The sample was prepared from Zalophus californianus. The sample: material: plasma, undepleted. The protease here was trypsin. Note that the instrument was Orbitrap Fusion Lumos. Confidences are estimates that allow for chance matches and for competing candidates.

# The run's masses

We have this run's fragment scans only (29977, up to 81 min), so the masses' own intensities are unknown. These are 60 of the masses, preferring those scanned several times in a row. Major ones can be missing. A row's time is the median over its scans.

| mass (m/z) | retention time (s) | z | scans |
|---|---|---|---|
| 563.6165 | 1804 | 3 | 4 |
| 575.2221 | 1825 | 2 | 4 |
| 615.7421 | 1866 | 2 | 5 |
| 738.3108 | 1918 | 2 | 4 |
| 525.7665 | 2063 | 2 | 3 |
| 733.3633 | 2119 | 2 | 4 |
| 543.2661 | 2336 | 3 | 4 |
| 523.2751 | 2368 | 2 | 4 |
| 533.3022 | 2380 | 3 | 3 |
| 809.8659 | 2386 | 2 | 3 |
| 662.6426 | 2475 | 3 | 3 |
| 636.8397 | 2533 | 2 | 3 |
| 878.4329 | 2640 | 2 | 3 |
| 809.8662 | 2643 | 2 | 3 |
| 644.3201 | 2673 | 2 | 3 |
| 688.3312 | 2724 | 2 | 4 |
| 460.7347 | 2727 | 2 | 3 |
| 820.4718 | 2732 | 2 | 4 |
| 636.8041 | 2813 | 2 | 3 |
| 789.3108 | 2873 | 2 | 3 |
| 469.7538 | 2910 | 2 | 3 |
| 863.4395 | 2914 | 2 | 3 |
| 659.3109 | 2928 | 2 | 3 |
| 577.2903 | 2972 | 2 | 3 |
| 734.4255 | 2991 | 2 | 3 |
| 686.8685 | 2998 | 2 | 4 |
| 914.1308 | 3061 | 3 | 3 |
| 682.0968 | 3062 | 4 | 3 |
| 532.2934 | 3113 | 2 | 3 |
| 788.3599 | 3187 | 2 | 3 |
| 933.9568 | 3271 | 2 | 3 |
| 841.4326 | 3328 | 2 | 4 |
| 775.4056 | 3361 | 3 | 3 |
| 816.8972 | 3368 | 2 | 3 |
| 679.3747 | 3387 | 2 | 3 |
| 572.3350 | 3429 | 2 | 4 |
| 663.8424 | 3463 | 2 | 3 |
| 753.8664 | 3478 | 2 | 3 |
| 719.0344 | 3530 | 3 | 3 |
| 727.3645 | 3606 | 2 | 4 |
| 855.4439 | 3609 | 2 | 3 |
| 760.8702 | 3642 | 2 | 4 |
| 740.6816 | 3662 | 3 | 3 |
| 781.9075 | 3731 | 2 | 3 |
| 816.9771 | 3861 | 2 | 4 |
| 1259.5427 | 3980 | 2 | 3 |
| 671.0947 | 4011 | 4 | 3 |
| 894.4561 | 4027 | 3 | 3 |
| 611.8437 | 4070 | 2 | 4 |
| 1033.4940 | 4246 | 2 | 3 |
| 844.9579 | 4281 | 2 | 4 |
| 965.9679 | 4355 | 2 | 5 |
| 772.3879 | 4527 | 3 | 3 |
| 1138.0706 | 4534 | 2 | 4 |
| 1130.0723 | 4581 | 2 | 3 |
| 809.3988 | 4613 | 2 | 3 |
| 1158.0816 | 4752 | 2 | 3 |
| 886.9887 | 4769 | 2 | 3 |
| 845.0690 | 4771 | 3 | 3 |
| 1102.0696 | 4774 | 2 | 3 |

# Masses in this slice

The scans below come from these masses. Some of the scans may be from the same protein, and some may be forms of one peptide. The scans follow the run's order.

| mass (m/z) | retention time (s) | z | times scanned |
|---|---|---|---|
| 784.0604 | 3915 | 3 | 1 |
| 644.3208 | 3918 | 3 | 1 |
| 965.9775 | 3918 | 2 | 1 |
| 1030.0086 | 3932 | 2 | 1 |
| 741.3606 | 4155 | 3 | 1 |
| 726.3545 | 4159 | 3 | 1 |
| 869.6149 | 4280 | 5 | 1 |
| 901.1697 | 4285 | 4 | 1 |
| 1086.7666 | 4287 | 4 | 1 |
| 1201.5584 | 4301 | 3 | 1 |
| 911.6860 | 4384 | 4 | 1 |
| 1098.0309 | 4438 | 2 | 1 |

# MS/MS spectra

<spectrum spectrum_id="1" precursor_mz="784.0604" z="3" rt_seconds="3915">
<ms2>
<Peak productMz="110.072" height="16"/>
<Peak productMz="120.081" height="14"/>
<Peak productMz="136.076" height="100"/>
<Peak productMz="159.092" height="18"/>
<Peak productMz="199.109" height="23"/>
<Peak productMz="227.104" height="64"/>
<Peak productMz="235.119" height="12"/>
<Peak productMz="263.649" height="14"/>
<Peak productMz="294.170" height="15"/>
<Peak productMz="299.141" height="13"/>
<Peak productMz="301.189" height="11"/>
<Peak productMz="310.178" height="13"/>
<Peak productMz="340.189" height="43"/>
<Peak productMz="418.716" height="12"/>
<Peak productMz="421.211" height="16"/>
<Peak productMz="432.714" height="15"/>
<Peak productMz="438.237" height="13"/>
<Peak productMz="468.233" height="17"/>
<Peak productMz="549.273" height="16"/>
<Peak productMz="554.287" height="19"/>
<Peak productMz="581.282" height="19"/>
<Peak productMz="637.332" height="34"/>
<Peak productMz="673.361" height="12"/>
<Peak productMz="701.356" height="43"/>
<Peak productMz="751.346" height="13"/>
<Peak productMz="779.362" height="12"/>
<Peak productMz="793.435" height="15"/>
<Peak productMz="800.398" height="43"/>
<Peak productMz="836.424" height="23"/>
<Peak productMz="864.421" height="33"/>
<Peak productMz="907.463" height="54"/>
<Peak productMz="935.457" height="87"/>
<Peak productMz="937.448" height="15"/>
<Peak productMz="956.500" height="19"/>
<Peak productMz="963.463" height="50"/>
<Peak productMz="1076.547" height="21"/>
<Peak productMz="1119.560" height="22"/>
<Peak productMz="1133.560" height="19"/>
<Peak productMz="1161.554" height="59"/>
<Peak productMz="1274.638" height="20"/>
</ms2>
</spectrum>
Plausible peptides:
1. RHPYFYAPELLYYAQQYK (prob. 99%)
Peak identities: 110.072 imm. H | 120.081 imm. F | 136.076 imm. Y | 199.109 internal PE-CO | 227.104 internal PE | 235.119 internal HP | 294.170 b2 | 310.178 y2 | 340.189 internal PEL | 421.211 y3-NH3 | 432.714 b6^2 | 438.237 y3 | 468.233 b7^2 | 549.273 y4-NH3 | 554.287 b4 | 581.282 b9^2 | 637.332 y5 | 673.361 a5 | 701.356 b5 | 800.398 y6 | 836.424 a6 | 864.421 b6 | 907.463 a7 | 935.457 b7 | 963.463 y7 | 1076.547 y8 | 1133.560 a9 | 1161.554 b9 | 1274.638 b10

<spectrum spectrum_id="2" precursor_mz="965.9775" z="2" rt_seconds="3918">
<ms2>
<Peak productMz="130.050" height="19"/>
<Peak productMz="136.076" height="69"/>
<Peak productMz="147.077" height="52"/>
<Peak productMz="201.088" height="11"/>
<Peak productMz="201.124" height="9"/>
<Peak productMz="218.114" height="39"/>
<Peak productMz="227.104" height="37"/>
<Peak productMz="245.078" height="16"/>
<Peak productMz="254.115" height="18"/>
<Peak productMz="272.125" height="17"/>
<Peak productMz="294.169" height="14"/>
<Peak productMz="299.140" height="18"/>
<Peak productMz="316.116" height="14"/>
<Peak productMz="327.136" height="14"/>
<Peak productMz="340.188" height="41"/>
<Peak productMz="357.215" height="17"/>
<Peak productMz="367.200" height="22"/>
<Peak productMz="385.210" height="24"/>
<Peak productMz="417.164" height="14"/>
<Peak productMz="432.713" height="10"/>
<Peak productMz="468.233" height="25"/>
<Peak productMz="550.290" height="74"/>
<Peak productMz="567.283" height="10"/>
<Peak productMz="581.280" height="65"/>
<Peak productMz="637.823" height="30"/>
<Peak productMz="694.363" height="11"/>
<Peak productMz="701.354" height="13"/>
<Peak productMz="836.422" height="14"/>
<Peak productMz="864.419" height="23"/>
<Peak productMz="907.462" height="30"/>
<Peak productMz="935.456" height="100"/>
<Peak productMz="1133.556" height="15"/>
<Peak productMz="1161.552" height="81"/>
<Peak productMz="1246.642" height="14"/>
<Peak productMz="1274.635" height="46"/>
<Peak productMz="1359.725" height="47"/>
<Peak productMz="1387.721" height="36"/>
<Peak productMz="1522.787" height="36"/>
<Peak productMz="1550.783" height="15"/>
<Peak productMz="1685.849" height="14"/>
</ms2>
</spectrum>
Against scan 1, this peptide measures about 419.22 Da lighter. Shared peaks include that scan's b2, b5, b6, b7, b7^2, b9, b9^2 and b10. Moved by the same mass: scan 1's y5 to 218.114 (y2 here).
Plausible peptides:
1. RHPYFYAPELLYYAQ (prob. 99%)
Peak identities: 130.050 y1-NH3 | 136.076 imm. Y | 147.077 y1 | 201.088 y2-NH3 | 218.114 y2 | 227.104 internal PE | 294.169 b2 | 299.140 internal YY-CO | 327.136 internal YY | 340.188 internal PEL | 468.233 b7^2 | 581.280 b9^2 | 637.823 b10^2 | 694.363 b11^2 | 701.354 b5 | 836.422 a6 | 864.419 b6 | 907.462 a7 | 935.456 b7 | 1133.556 a9 | 1161.552 b9 | 1246.642 a10 | 1274.635 b10 | 1359.725 a11 | 1387.721 b11 | 1522.787 a12 | 1550.783 b12

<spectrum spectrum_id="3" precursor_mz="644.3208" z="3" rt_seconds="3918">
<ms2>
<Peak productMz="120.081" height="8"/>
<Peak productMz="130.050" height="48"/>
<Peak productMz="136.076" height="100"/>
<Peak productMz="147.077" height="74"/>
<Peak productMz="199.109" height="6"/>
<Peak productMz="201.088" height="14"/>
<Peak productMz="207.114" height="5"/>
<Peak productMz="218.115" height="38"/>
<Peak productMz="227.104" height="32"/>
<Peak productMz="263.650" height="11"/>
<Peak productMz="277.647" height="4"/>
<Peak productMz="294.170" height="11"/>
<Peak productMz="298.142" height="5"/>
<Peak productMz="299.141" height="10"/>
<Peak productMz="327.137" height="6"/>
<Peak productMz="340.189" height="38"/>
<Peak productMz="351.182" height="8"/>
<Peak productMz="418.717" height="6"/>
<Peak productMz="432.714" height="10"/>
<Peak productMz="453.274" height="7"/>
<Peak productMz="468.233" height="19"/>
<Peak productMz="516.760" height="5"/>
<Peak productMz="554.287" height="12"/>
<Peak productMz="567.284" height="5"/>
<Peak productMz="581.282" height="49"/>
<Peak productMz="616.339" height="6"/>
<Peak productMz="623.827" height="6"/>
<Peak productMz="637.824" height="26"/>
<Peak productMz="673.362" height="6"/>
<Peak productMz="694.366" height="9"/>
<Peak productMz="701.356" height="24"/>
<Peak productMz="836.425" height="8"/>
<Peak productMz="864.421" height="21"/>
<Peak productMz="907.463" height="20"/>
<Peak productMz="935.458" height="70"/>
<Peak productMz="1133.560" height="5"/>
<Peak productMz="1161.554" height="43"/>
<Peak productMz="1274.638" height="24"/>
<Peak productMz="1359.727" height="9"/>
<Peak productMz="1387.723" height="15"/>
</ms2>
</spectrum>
The same neutral mass as scan 2, at another charge and at about the same time. Shared peaks include that scan's b9, b9^2, b10, b10^2, b11, b11^2, y1 and y2.
Plausible peptides:
1. RHPYFYAPELLYYAQ (prob. 99%)
Peak identities: 120.081 imm. F | 130.050 y1-NH3 | 136.076 imm. Y | 147.077 y1 | 199.109 internal PE-CO | 201.088 y2-NH3 | 218.115 y2 | 227.104 internal PE | 277.647 b4^2 | 294.170 b2 | 298.142 internal APE | 299.141 internal YY-CO | 327.137 internal YY | 340.189 internal PEL | 351.182 b5^2 | 432.714 b6^2 | 453.274 internal PELL | 468.233 b7^2 | 516.760 b8^2 | 554.287 b4 | 581.282 b9^2 | 616.339 internal PELLY | 637.824 b10^2 | 673.362 a5 | 694.366 b11^2 | 701.356 b5 | 836.425 a6 | 864.421 b6 | 907.463 a7 | 935.458 b7 | 1133.560 a9 | 1161.554 b9 | 1274.638 b10 | 1359.727 a11 | 1387.723 b11

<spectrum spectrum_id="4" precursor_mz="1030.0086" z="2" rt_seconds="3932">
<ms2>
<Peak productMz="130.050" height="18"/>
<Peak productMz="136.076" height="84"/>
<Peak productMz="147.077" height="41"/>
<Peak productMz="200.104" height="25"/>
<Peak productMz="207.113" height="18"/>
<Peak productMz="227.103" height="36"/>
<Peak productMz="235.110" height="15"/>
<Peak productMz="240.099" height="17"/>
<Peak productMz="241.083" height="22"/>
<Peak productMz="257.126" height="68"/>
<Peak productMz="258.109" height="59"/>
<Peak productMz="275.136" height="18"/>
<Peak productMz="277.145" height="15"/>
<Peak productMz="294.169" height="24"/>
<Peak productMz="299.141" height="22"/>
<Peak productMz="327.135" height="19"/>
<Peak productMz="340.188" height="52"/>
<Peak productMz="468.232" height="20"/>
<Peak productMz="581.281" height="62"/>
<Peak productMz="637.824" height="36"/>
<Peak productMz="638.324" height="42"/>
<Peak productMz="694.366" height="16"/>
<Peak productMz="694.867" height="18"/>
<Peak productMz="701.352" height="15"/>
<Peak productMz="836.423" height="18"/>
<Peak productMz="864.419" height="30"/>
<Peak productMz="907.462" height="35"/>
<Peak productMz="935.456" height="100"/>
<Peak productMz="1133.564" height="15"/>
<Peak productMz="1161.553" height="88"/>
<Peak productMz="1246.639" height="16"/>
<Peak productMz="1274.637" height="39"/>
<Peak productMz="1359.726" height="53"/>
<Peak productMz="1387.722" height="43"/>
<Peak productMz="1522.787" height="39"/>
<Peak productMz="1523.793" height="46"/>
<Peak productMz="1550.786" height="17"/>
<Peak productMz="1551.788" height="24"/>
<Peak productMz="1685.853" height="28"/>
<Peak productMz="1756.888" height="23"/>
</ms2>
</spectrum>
Against scan 3, the neutral mass is about 128.06 Da heavier. Shared peaks include that scan's b7, b9, b9^2, b10, b10^2, b11, b11^2 and y1.
Plausible peptides:
1. RHPYFYAPELLYYAQQ (prob. 99%)
Peak identities: 130.050 y1-NH3 | 136.076 imm. Y | 147.077 y1 | 200.104 internal AQ | 207.113 internal YA-CO | 227.103 internal PE | 235.110 internal YA | 257.126 y2-H2O | 258.109 y2-NH3 | 275.136 y2 | 277.145 b2-NH3 | 294.169 b2 | 299.141 internal YY-CO | 327.135 internal YY | 340.188 internal PEL | 581.281 b9^2 | 637.824 b10^2 | 638.324 b10^2+i | 694.366 b11^2 | 694.867 b11^2+i | 701.352 b5 | 836.423 a6 | 864.419 b6 | 907.462 a7 | 935.456 b7 | 1133.564 a9 | 1161.553 b9 | 1246.639 a10 | 1274.637 b10 | 1359.726 a11 | 1387.722 b11 | 1522.787 a12 | 1523.793 a12+i | 1550.786 b12 | 1551.788 b12+i

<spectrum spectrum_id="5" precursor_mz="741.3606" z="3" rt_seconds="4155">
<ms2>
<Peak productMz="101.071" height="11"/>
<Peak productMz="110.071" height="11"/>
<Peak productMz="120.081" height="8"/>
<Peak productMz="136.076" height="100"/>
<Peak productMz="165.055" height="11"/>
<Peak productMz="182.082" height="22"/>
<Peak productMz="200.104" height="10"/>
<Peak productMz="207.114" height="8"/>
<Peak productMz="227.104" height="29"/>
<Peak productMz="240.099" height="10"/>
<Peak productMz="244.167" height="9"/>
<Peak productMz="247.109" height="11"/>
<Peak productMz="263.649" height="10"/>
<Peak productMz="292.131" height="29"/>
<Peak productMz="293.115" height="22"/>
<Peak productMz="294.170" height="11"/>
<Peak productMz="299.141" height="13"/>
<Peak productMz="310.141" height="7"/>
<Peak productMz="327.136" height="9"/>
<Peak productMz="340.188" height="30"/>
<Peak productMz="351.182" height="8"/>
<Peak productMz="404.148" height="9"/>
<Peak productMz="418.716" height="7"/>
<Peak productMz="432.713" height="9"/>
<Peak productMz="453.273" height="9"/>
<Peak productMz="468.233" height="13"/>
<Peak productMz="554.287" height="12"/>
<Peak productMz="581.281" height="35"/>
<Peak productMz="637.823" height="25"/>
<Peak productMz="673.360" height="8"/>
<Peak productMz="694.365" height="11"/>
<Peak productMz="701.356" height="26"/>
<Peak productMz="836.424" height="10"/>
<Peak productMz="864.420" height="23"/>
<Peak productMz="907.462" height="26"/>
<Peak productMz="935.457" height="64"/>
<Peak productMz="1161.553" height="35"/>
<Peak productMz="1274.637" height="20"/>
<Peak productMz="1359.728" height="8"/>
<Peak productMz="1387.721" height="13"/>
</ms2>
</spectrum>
Relative to scan 1, this peptide measures about 128.10 Da lighter. Shared peaks include that scan's b5, b6, b6^2, b7, b7^2, b9, b9^2 and b10. Shifted by that mass: scan 1's y2 to 182.082 (y1 here), y3 to 310.141 (y2 here).
Plausible peptides:
1. RHPYFYAPELLYYAQQY (prob. 99%)
Peak identities: 101.071 imm. Q | 110.071 imm. H | 120.081 imm. F | 136.076 imm. Y | 182.082 y1 | 200.104 internal AQ | 227.104 internal PE | 292.131 y2-H2O | 293.115 y2-NH3 | 294.170 b2 | 299.141 internal YY-CO | 310.141 y2 | 327.136 internal YY | 340.188 internal PEL | 351.182 b5^2 | 432.713 b6^2 | 453.273 internal PELL | 468.233 b7^2 | 554.287 b4 | 581.281 b9^2 | 637.823 b10^2 | 673.360 a5 | 694.365 b11^2 | 701.356 b5 | 836.424 a6 | 864.420 b6 | 907.462 a7 | 935.457 b7 | 1161.553 b9 | 1274.637 b10 | 1359.728 a11 | 1387.721 b11

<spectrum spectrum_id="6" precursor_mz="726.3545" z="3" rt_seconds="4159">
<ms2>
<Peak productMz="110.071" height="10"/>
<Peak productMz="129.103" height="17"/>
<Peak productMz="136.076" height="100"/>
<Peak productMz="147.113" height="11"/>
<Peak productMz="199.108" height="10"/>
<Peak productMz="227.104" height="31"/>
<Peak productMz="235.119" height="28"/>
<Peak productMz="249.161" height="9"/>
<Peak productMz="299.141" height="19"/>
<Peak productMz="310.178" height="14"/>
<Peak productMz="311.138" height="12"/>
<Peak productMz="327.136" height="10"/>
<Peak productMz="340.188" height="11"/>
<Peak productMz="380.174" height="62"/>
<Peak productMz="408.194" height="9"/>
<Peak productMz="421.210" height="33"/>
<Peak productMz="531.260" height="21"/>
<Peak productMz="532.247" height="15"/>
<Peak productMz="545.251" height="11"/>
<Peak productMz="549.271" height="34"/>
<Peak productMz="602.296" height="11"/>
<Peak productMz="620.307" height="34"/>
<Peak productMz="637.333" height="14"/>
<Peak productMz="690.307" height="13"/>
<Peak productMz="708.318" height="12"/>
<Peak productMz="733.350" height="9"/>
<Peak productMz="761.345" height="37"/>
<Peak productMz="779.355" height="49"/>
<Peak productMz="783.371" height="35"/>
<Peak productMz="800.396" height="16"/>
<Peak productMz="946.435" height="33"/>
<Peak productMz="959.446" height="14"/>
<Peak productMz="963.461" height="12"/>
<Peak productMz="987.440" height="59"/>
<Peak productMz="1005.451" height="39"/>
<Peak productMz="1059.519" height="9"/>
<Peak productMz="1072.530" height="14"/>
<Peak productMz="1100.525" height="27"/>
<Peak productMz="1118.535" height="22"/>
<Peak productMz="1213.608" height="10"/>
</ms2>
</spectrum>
Plausible peptides: no peptide assigned

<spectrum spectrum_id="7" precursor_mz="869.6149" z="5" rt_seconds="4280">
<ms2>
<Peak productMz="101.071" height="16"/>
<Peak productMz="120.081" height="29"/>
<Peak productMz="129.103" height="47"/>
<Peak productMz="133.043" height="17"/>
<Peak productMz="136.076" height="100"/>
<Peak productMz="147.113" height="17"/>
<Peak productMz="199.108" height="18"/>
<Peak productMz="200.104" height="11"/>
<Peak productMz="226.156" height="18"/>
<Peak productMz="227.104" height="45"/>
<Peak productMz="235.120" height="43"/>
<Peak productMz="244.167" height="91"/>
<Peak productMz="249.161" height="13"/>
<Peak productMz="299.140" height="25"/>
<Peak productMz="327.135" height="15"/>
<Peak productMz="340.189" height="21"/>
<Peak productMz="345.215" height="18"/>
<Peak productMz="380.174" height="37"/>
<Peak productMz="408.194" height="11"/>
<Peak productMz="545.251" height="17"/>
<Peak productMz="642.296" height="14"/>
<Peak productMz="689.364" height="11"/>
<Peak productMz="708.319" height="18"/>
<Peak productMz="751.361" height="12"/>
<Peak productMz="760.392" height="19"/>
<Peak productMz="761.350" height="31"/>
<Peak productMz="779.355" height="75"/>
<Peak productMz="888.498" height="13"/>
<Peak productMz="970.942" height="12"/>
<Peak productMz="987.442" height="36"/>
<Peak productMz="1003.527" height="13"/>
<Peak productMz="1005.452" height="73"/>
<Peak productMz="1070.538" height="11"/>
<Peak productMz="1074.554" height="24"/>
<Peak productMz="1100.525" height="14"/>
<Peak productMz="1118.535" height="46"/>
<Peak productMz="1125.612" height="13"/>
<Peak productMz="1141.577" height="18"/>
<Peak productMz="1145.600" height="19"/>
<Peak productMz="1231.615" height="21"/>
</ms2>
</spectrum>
Plausible peptides:
1. HPYFYAPELLYYAQQYKQVFAEC[Carbamidomethyl]C[Carbamidomethyl]QAADKAAC[Carbamidomethyl]LTPK isolated at M+1 (prob. 90%)
Peak identities: 101.071 imm. Q | 120.081 imm. F | 129.103 y1-H2O | 133.043 imm. C(cam) | 136.076 imm. Y | 147.113 y1 | 199.108 internal TP | 200.104 internal AQ | 226.156 y2-H2O | 227.104 internal PE | 235.120 b2 | 244.167 y2 | 299.140 internal YY-CO | 327.135 internal YY | 340.189 internal PEL | 345.215 y3 | 380.174 b3-H2O | 408.194 internal PYF | 545.251 b4 | 642.296 internal PYFYA | 689.364 y6 | 708.319 b5 | 751.361 a6 | 761.350 b6-H2O | 779.355 b6 | 888.498 y8 | 970.942 y17^2 | 987.442 b8-H2O | 1003.527 y9 | 1005.452 b8 | 1074.554 y10 | 1100.525 b9-H2O | 1118.535 b9 | 1145.600 y11 | 1231.615 b10

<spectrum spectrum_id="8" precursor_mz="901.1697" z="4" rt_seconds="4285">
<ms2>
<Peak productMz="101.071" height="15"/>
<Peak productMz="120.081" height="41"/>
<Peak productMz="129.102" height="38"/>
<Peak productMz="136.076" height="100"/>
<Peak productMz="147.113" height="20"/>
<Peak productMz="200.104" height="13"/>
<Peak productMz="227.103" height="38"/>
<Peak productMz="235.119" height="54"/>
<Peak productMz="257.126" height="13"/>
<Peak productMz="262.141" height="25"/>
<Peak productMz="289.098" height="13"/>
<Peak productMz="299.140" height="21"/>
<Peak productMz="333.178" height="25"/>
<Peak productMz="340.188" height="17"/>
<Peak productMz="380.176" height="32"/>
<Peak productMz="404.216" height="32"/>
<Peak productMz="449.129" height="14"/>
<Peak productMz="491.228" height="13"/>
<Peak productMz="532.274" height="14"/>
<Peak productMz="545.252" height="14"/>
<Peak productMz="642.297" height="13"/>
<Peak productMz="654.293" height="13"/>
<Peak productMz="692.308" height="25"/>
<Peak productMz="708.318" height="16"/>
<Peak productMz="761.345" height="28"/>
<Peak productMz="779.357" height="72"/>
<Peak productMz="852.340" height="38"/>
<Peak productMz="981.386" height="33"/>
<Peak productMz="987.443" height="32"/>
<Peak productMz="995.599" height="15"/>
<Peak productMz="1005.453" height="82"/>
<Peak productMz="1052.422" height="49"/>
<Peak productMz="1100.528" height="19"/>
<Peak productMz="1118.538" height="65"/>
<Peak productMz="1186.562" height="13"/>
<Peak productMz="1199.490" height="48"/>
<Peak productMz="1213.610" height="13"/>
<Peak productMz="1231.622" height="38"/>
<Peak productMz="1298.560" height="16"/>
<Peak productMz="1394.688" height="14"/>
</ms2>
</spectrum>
Plausible peptides:
1. HPYFYAPELLYYAQQYKQVFAEC[Carbamidomethyl]C[Carbamidomethyl]QAADK (prob. 99%)
Peak identities: 101.071 imm. Q | 120.081 imm. F | 129.102 y1-H2O | 136.076 imm. Y | 147.113 y1 | 200.104 internal AQ | 227.103 internal PE | 235.119 b2 | 257.126 internal QQ | 262.141 y2 | 289.098 internal C[Carbamidomethyl]Q | 333.178 y3 | 340.188 internal PEL | 380.176 b3-H2O | 404.216 y4 | 449.129 internal C[Carbamidomethyl]C[Carbamidomethyl]Q | 491.228 internal YAQQ | 532.274 y5 | 545.252 b4 | 642.297 internal PYFYA | 692.308 y6 | 708.318 b5 | 761.345 b6-H2O | 779.357 b6 | 852.340 y7 | 981.386 y8 | 987.443 y16^2 | 1005.453 b8 | 1052.422 y9 | 1100.528 b9-H2O | 1118.538 b9 | 1199.490 y10 | 1213.610 b10-H2O | 1231.622 b10 | 1298.560 y11 | 1394.688 b11

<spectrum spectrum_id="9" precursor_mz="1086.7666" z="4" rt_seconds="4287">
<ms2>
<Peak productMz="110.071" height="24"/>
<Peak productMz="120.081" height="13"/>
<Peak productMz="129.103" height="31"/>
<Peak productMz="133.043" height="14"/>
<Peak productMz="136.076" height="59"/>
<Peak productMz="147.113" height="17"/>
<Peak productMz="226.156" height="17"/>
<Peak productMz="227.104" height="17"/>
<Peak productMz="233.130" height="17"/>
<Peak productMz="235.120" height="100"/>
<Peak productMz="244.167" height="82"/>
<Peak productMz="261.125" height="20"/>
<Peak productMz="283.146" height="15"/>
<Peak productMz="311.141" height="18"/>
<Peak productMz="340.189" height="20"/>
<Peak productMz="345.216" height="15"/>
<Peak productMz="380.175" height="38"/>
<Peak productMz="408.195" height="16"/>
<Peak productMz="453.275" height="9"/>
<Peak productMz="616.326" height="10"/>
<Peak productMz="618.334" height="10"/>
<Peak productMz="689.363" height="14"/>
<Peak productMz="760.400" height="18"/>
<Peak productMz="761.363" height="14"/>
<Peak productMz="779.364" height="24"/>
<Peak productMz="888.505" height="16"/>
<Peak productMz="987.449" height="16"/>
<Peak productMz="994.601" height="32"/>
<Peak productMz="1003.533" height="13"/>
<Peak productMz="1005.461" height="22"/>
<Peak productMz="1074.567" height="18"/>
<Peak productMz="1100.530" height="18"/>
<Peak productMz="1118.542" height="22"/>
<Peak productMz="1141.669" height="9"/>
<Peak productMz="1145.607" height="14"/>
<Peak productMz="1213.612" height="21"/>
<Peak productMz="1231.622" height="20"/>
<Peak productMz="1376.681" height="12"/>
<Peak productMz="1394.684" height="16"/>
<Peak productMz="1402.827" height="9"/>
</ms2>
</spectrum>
Plausible peptides:
1. HPYFYAPELLYYAQQYKQVFAEC[Carbamidomethyl]C[Carbamidomethyl]QAADKAAC[Carbamidomethyl]LTPK isolated at M+1 (prob. 85%)
Peak identities: 110.071 imm. H | 120.081 imm. F | 129.103 y1-H2O | 133.043 imm. C(cam) | 136.076 imm. Y | 147.113 y1 | 226.156 y2-H2O | 227.104 internal PE | 233.130 internal PY-CO | 235.120 b2 | 244.167 y2 | 261.125 internal PY | 283.146 internal YF-CO | 311.141 internal YF | 340.189 internal PEL | 345.216 y3 | 380.175 b3-H2O | 408.195 internal PYF | 453.275 internal PELL | 618.334 y5 | 689.363 y6 | 760.400 y7 | 779.364 b6 | 888.505 y8 | 987.449 b8-H2O | 1003.533 y9 | 1005.461 b8 | 1074.567 y10 | 1100.530 b9-H2O | 1118.542 b9 | 1145.607 y11 | 1213.612 b10-H2O | 1231.622 b10 | 1376.681 b11-H2O | 1394.684 b11

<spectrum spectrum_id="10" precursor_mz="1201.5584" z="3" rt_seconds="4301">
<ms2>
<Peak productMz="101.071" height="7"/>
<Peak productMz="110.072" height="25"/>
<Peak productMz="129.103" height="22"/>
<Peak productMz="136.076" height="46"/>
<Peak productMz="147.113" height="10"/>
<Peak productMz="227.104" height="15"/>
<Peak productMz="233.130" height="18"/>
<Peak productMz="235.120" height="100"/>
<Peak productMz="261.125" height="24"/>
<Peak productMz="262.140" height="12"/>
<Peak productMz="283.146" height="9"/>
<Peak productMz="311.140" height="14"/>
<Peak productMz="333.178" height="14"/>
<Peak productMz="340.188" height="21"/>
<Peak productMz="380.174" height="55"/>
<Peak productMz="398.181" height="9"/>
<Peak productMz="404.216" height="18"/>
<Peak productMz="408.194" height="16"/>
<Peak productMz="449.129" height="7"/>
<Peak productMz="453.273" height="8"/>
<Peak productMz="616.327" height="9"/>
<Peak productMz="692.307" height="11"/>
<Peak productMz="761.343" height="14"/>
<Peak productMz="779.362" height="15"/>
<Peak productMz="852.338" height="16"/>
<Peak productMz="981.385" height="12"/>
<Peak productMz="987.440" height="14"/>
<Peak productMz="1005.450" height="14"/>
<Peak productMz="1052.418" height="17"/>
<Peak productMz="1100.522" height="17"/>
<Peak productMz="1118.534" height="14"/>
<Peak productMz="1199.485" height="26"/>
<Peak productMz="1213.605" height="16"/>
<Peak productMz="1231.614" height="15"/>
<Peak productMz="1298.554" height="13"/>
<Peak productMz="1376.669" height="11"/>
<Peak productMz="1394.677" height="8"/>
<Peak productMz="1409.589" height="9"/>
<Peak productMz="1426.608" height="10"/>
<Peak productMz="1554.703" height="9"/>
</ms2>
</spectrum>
Plausible peptides:
1. HPYFYAPELLYYAQQYKQVFAEC[Carbamidomethyl]C[Carbamidomethyl]QAADK isolated at M+1 (prob. 95%)
Peak identities: 101.071 imm. Q | 110.072 imm. H | 129.103 y1-H2O | 136.076 imm. Y | 147.113 y1 | 227.104 internal PE | 233.130 internal PY-CO | 235.120 b2 | 261.125 internal PY | 262.140 y2 | 283.146 internal YF-CO | 311.140 internal YF | 333.178 y3 | 340.188 internal PEL | 380.174 b3-H2O | 398.181 b3 | 404.216 y4 | 408.194 internal PYF | 449.129 internal C[Carbamidomethyl]C[Carbamidomethyl]Q | 453.273 internal PELL | 692.307 y6 | 761.343 b6-H2O | 779.362 b6 | 852.338 y7 | 981.385 y8 | 987.440 y16^2 | 1005.450 b8 | 1052.418 y9 | 1100.522 b9-H2O | 1118.534 b9 | 1199.485 y10 | 1213.605 b10-H2O | 1231.614 b10 | 1298.554 y11 | 1376.669 b11-H2O | 1394.677 b11 | 1409.589 y12-NH3 | 1426.608 y12 | 1554.703 y13

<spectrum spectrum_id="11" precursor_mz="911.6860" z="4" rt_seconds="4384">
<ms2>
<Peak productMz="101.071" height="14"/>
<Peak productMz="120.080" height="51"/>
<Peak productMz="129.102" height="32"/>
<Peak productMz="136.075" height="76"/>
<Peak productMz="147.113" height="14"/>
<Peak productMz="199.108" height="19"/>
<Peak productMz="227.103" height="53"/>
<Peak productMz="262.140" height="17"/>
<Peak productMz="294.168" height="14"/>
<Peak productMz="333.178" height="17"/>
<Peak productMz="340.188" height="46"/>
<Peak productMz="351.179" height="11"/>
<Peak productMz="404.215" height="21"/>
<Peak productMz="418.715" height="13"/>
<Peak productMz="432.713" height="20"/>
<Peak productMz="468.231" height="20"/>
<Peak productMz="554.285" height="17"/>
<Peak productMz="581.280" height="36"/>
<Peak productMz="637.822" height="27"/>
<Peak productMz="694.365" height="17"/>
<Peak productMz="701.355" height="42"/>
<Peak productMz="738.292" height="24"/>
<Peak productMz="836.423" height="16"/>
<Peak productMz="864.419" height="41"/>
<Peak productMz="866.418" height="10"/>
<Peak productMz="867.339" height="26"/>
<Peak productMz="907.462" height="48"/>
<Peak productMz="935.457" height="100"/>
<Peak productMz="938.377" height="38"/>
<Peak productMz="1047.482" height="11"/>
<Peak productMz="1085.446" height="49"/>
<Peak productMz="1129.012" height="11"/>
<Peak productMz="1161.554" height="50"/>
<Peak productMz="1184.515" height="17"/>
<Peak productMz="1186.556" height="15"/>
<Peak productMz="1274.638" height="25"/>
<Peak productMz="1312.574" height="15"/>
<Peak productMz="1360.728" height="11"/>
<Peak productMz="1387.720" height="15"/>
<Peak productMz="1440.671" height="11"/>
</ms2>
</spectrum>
Against scan 8, this peptide measures about 42.07 Da heavier. The peaks in common include that scan's y1, y2, y3 and y4.
Plausible peptides:
1. RHPYFYAPELLYYAQQYKQVFAECCQAADK (prob. 99%)
Peak identities: 101.071 imm. Q | 120.080 imm. F | 129.102 y1-H2O | 136.075 imm. Y | 147.113 y1 | 199.108 internal PE-CO | 227.103 internal PE | 262.140 y2 | 294.168 b2 | 333.178 y3 | 340.188 internal PEL | 351.179 b5^2 | 404.215 y4 | 432.713 b6^2 | 468.231 b7^2 | 554.285 b4 | 581.280 b9^2 | 637.822 b10^2 | 694.365 b11^2 | 701.355 b5 | 738.292 y7 | 836.423 a6 | 864.419 b6 | 867.339 y8 | 907.462 a7 | 935.457 b7 | 938.377 y9 | 1047.482 y18^2 | 1085.446 y10 | 1129.012 y19^2 | 1161.554 b9 | 1184.515 y11 | 1274.638 b10 | 1312.574 y12 | 1387.720 b11 | 1440.671 y13

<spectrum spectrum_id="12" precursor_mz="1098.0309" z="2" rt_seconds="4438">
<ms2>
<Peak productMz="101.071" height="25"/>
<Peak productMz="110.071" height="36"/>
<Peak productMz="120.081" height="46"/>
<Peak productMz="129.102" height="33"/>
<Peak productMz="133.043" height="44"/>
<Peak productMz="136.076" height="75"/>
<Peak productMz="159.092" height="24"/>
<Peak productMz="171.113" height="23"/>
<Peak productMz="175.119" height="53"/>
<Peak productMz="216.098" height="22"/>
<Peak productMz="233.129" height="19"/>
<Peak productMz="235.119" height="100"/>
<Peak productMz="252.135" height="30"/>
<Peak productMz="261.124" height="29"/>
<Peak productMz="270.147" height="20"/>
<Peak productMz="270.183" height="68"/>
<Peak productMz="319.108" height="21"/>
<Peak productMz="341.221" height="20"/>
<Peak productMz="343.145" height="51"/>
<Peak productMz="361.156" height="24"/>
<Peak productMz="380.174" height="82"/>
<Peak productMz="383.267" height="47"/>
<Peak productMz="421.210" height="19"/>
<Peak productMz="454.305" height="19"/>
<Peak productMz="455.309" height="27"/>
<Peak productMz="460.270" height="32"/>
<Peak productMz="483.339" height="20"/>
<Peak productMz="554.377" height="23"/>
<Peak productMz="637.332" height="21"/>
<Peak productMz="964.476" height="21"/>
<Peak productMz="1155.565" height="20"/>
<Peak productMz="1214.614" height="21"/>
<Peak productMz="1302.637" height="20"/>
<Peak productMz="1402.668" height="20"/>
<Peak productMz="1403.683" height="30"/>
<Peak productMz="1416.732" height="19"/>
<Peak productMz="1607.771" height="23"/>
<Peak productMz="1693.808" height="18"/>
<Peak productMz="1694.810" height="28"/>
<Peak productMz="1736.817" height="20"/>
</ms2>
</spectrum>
Plausible peptides:
1. HPYFYAPELLYYAQQYK isolated at M+1 (prob. 25%)
Peak identities: 101.071 imm. Q | 110.071 imm. H | 120.081 imm. F | 129.102 y1-H2O | 136.076 imm. Y | 235.119 b2 | 380.174 b3-H2O | 421.210 y3-NH3 | 637.332 y5

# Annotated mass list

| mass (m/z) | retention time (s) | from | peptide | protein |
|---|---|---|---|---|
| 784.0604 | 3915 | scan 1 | RHPYFYAPELLYYAQQYK | ALB |
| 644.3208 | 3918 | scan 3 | RHPYFYAPELLYYAQ | ALB |
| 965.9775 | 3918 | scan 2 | RHPYFYAPELLYYAQ | ALB |
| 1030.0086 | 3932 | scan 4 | RHPYFYAPELLYYAQQ | ALB |
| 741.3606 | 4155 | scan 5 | RHPYFYAPELLYYAQQY | ALB |
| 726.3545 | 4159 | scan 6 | unlabelled | - |
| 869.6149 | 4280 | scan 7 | HPYFYAPELLYYAQQYKQVFAEC[Carbamidomethyl]C[Carbamidomethyl]QAADKAAC[Carbamidomethyl]LTPK isolated at M+1 | ALB |
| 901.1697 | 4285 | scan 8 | HPYFYAPELLYYAQQYKQVFAEC[Carbamidomethyl]C[Carbamidomethyl]QAADK | ALB |
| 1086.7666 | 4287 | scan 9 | HPYFYAPELLYYAQQYKQVFAEC[Carbamidomethyl]C[Carbamidomethyl]QAADKAAC[Carbamidomethyl]LTPK isolated at M+1 | ALB |
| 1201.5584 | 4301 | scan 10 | HPYFYAPELLYYAQQYKQVFAEC[Carbamidomethyl]C[Carbamidomethyl]QAADK isolated at M+1 | ALB |
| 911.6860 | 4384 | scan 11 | RHPYFYAPELLYYAQQYKQVFAECCQAADK | ALB |
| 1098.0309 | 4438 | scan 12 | HPYFYAPELLYYAQQYK isolated at M+1 (only a guess) | ALB, if the peptide is right |

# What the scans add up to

- Scans 1, 2, 3, 4, 5, 7, 8, 9, 10 and 11: 7 peptides of Albumin (ALB, A0A6J2DJK1). These scans cover residues 169-205 of its 608 residues. Scan 12 may belong here too.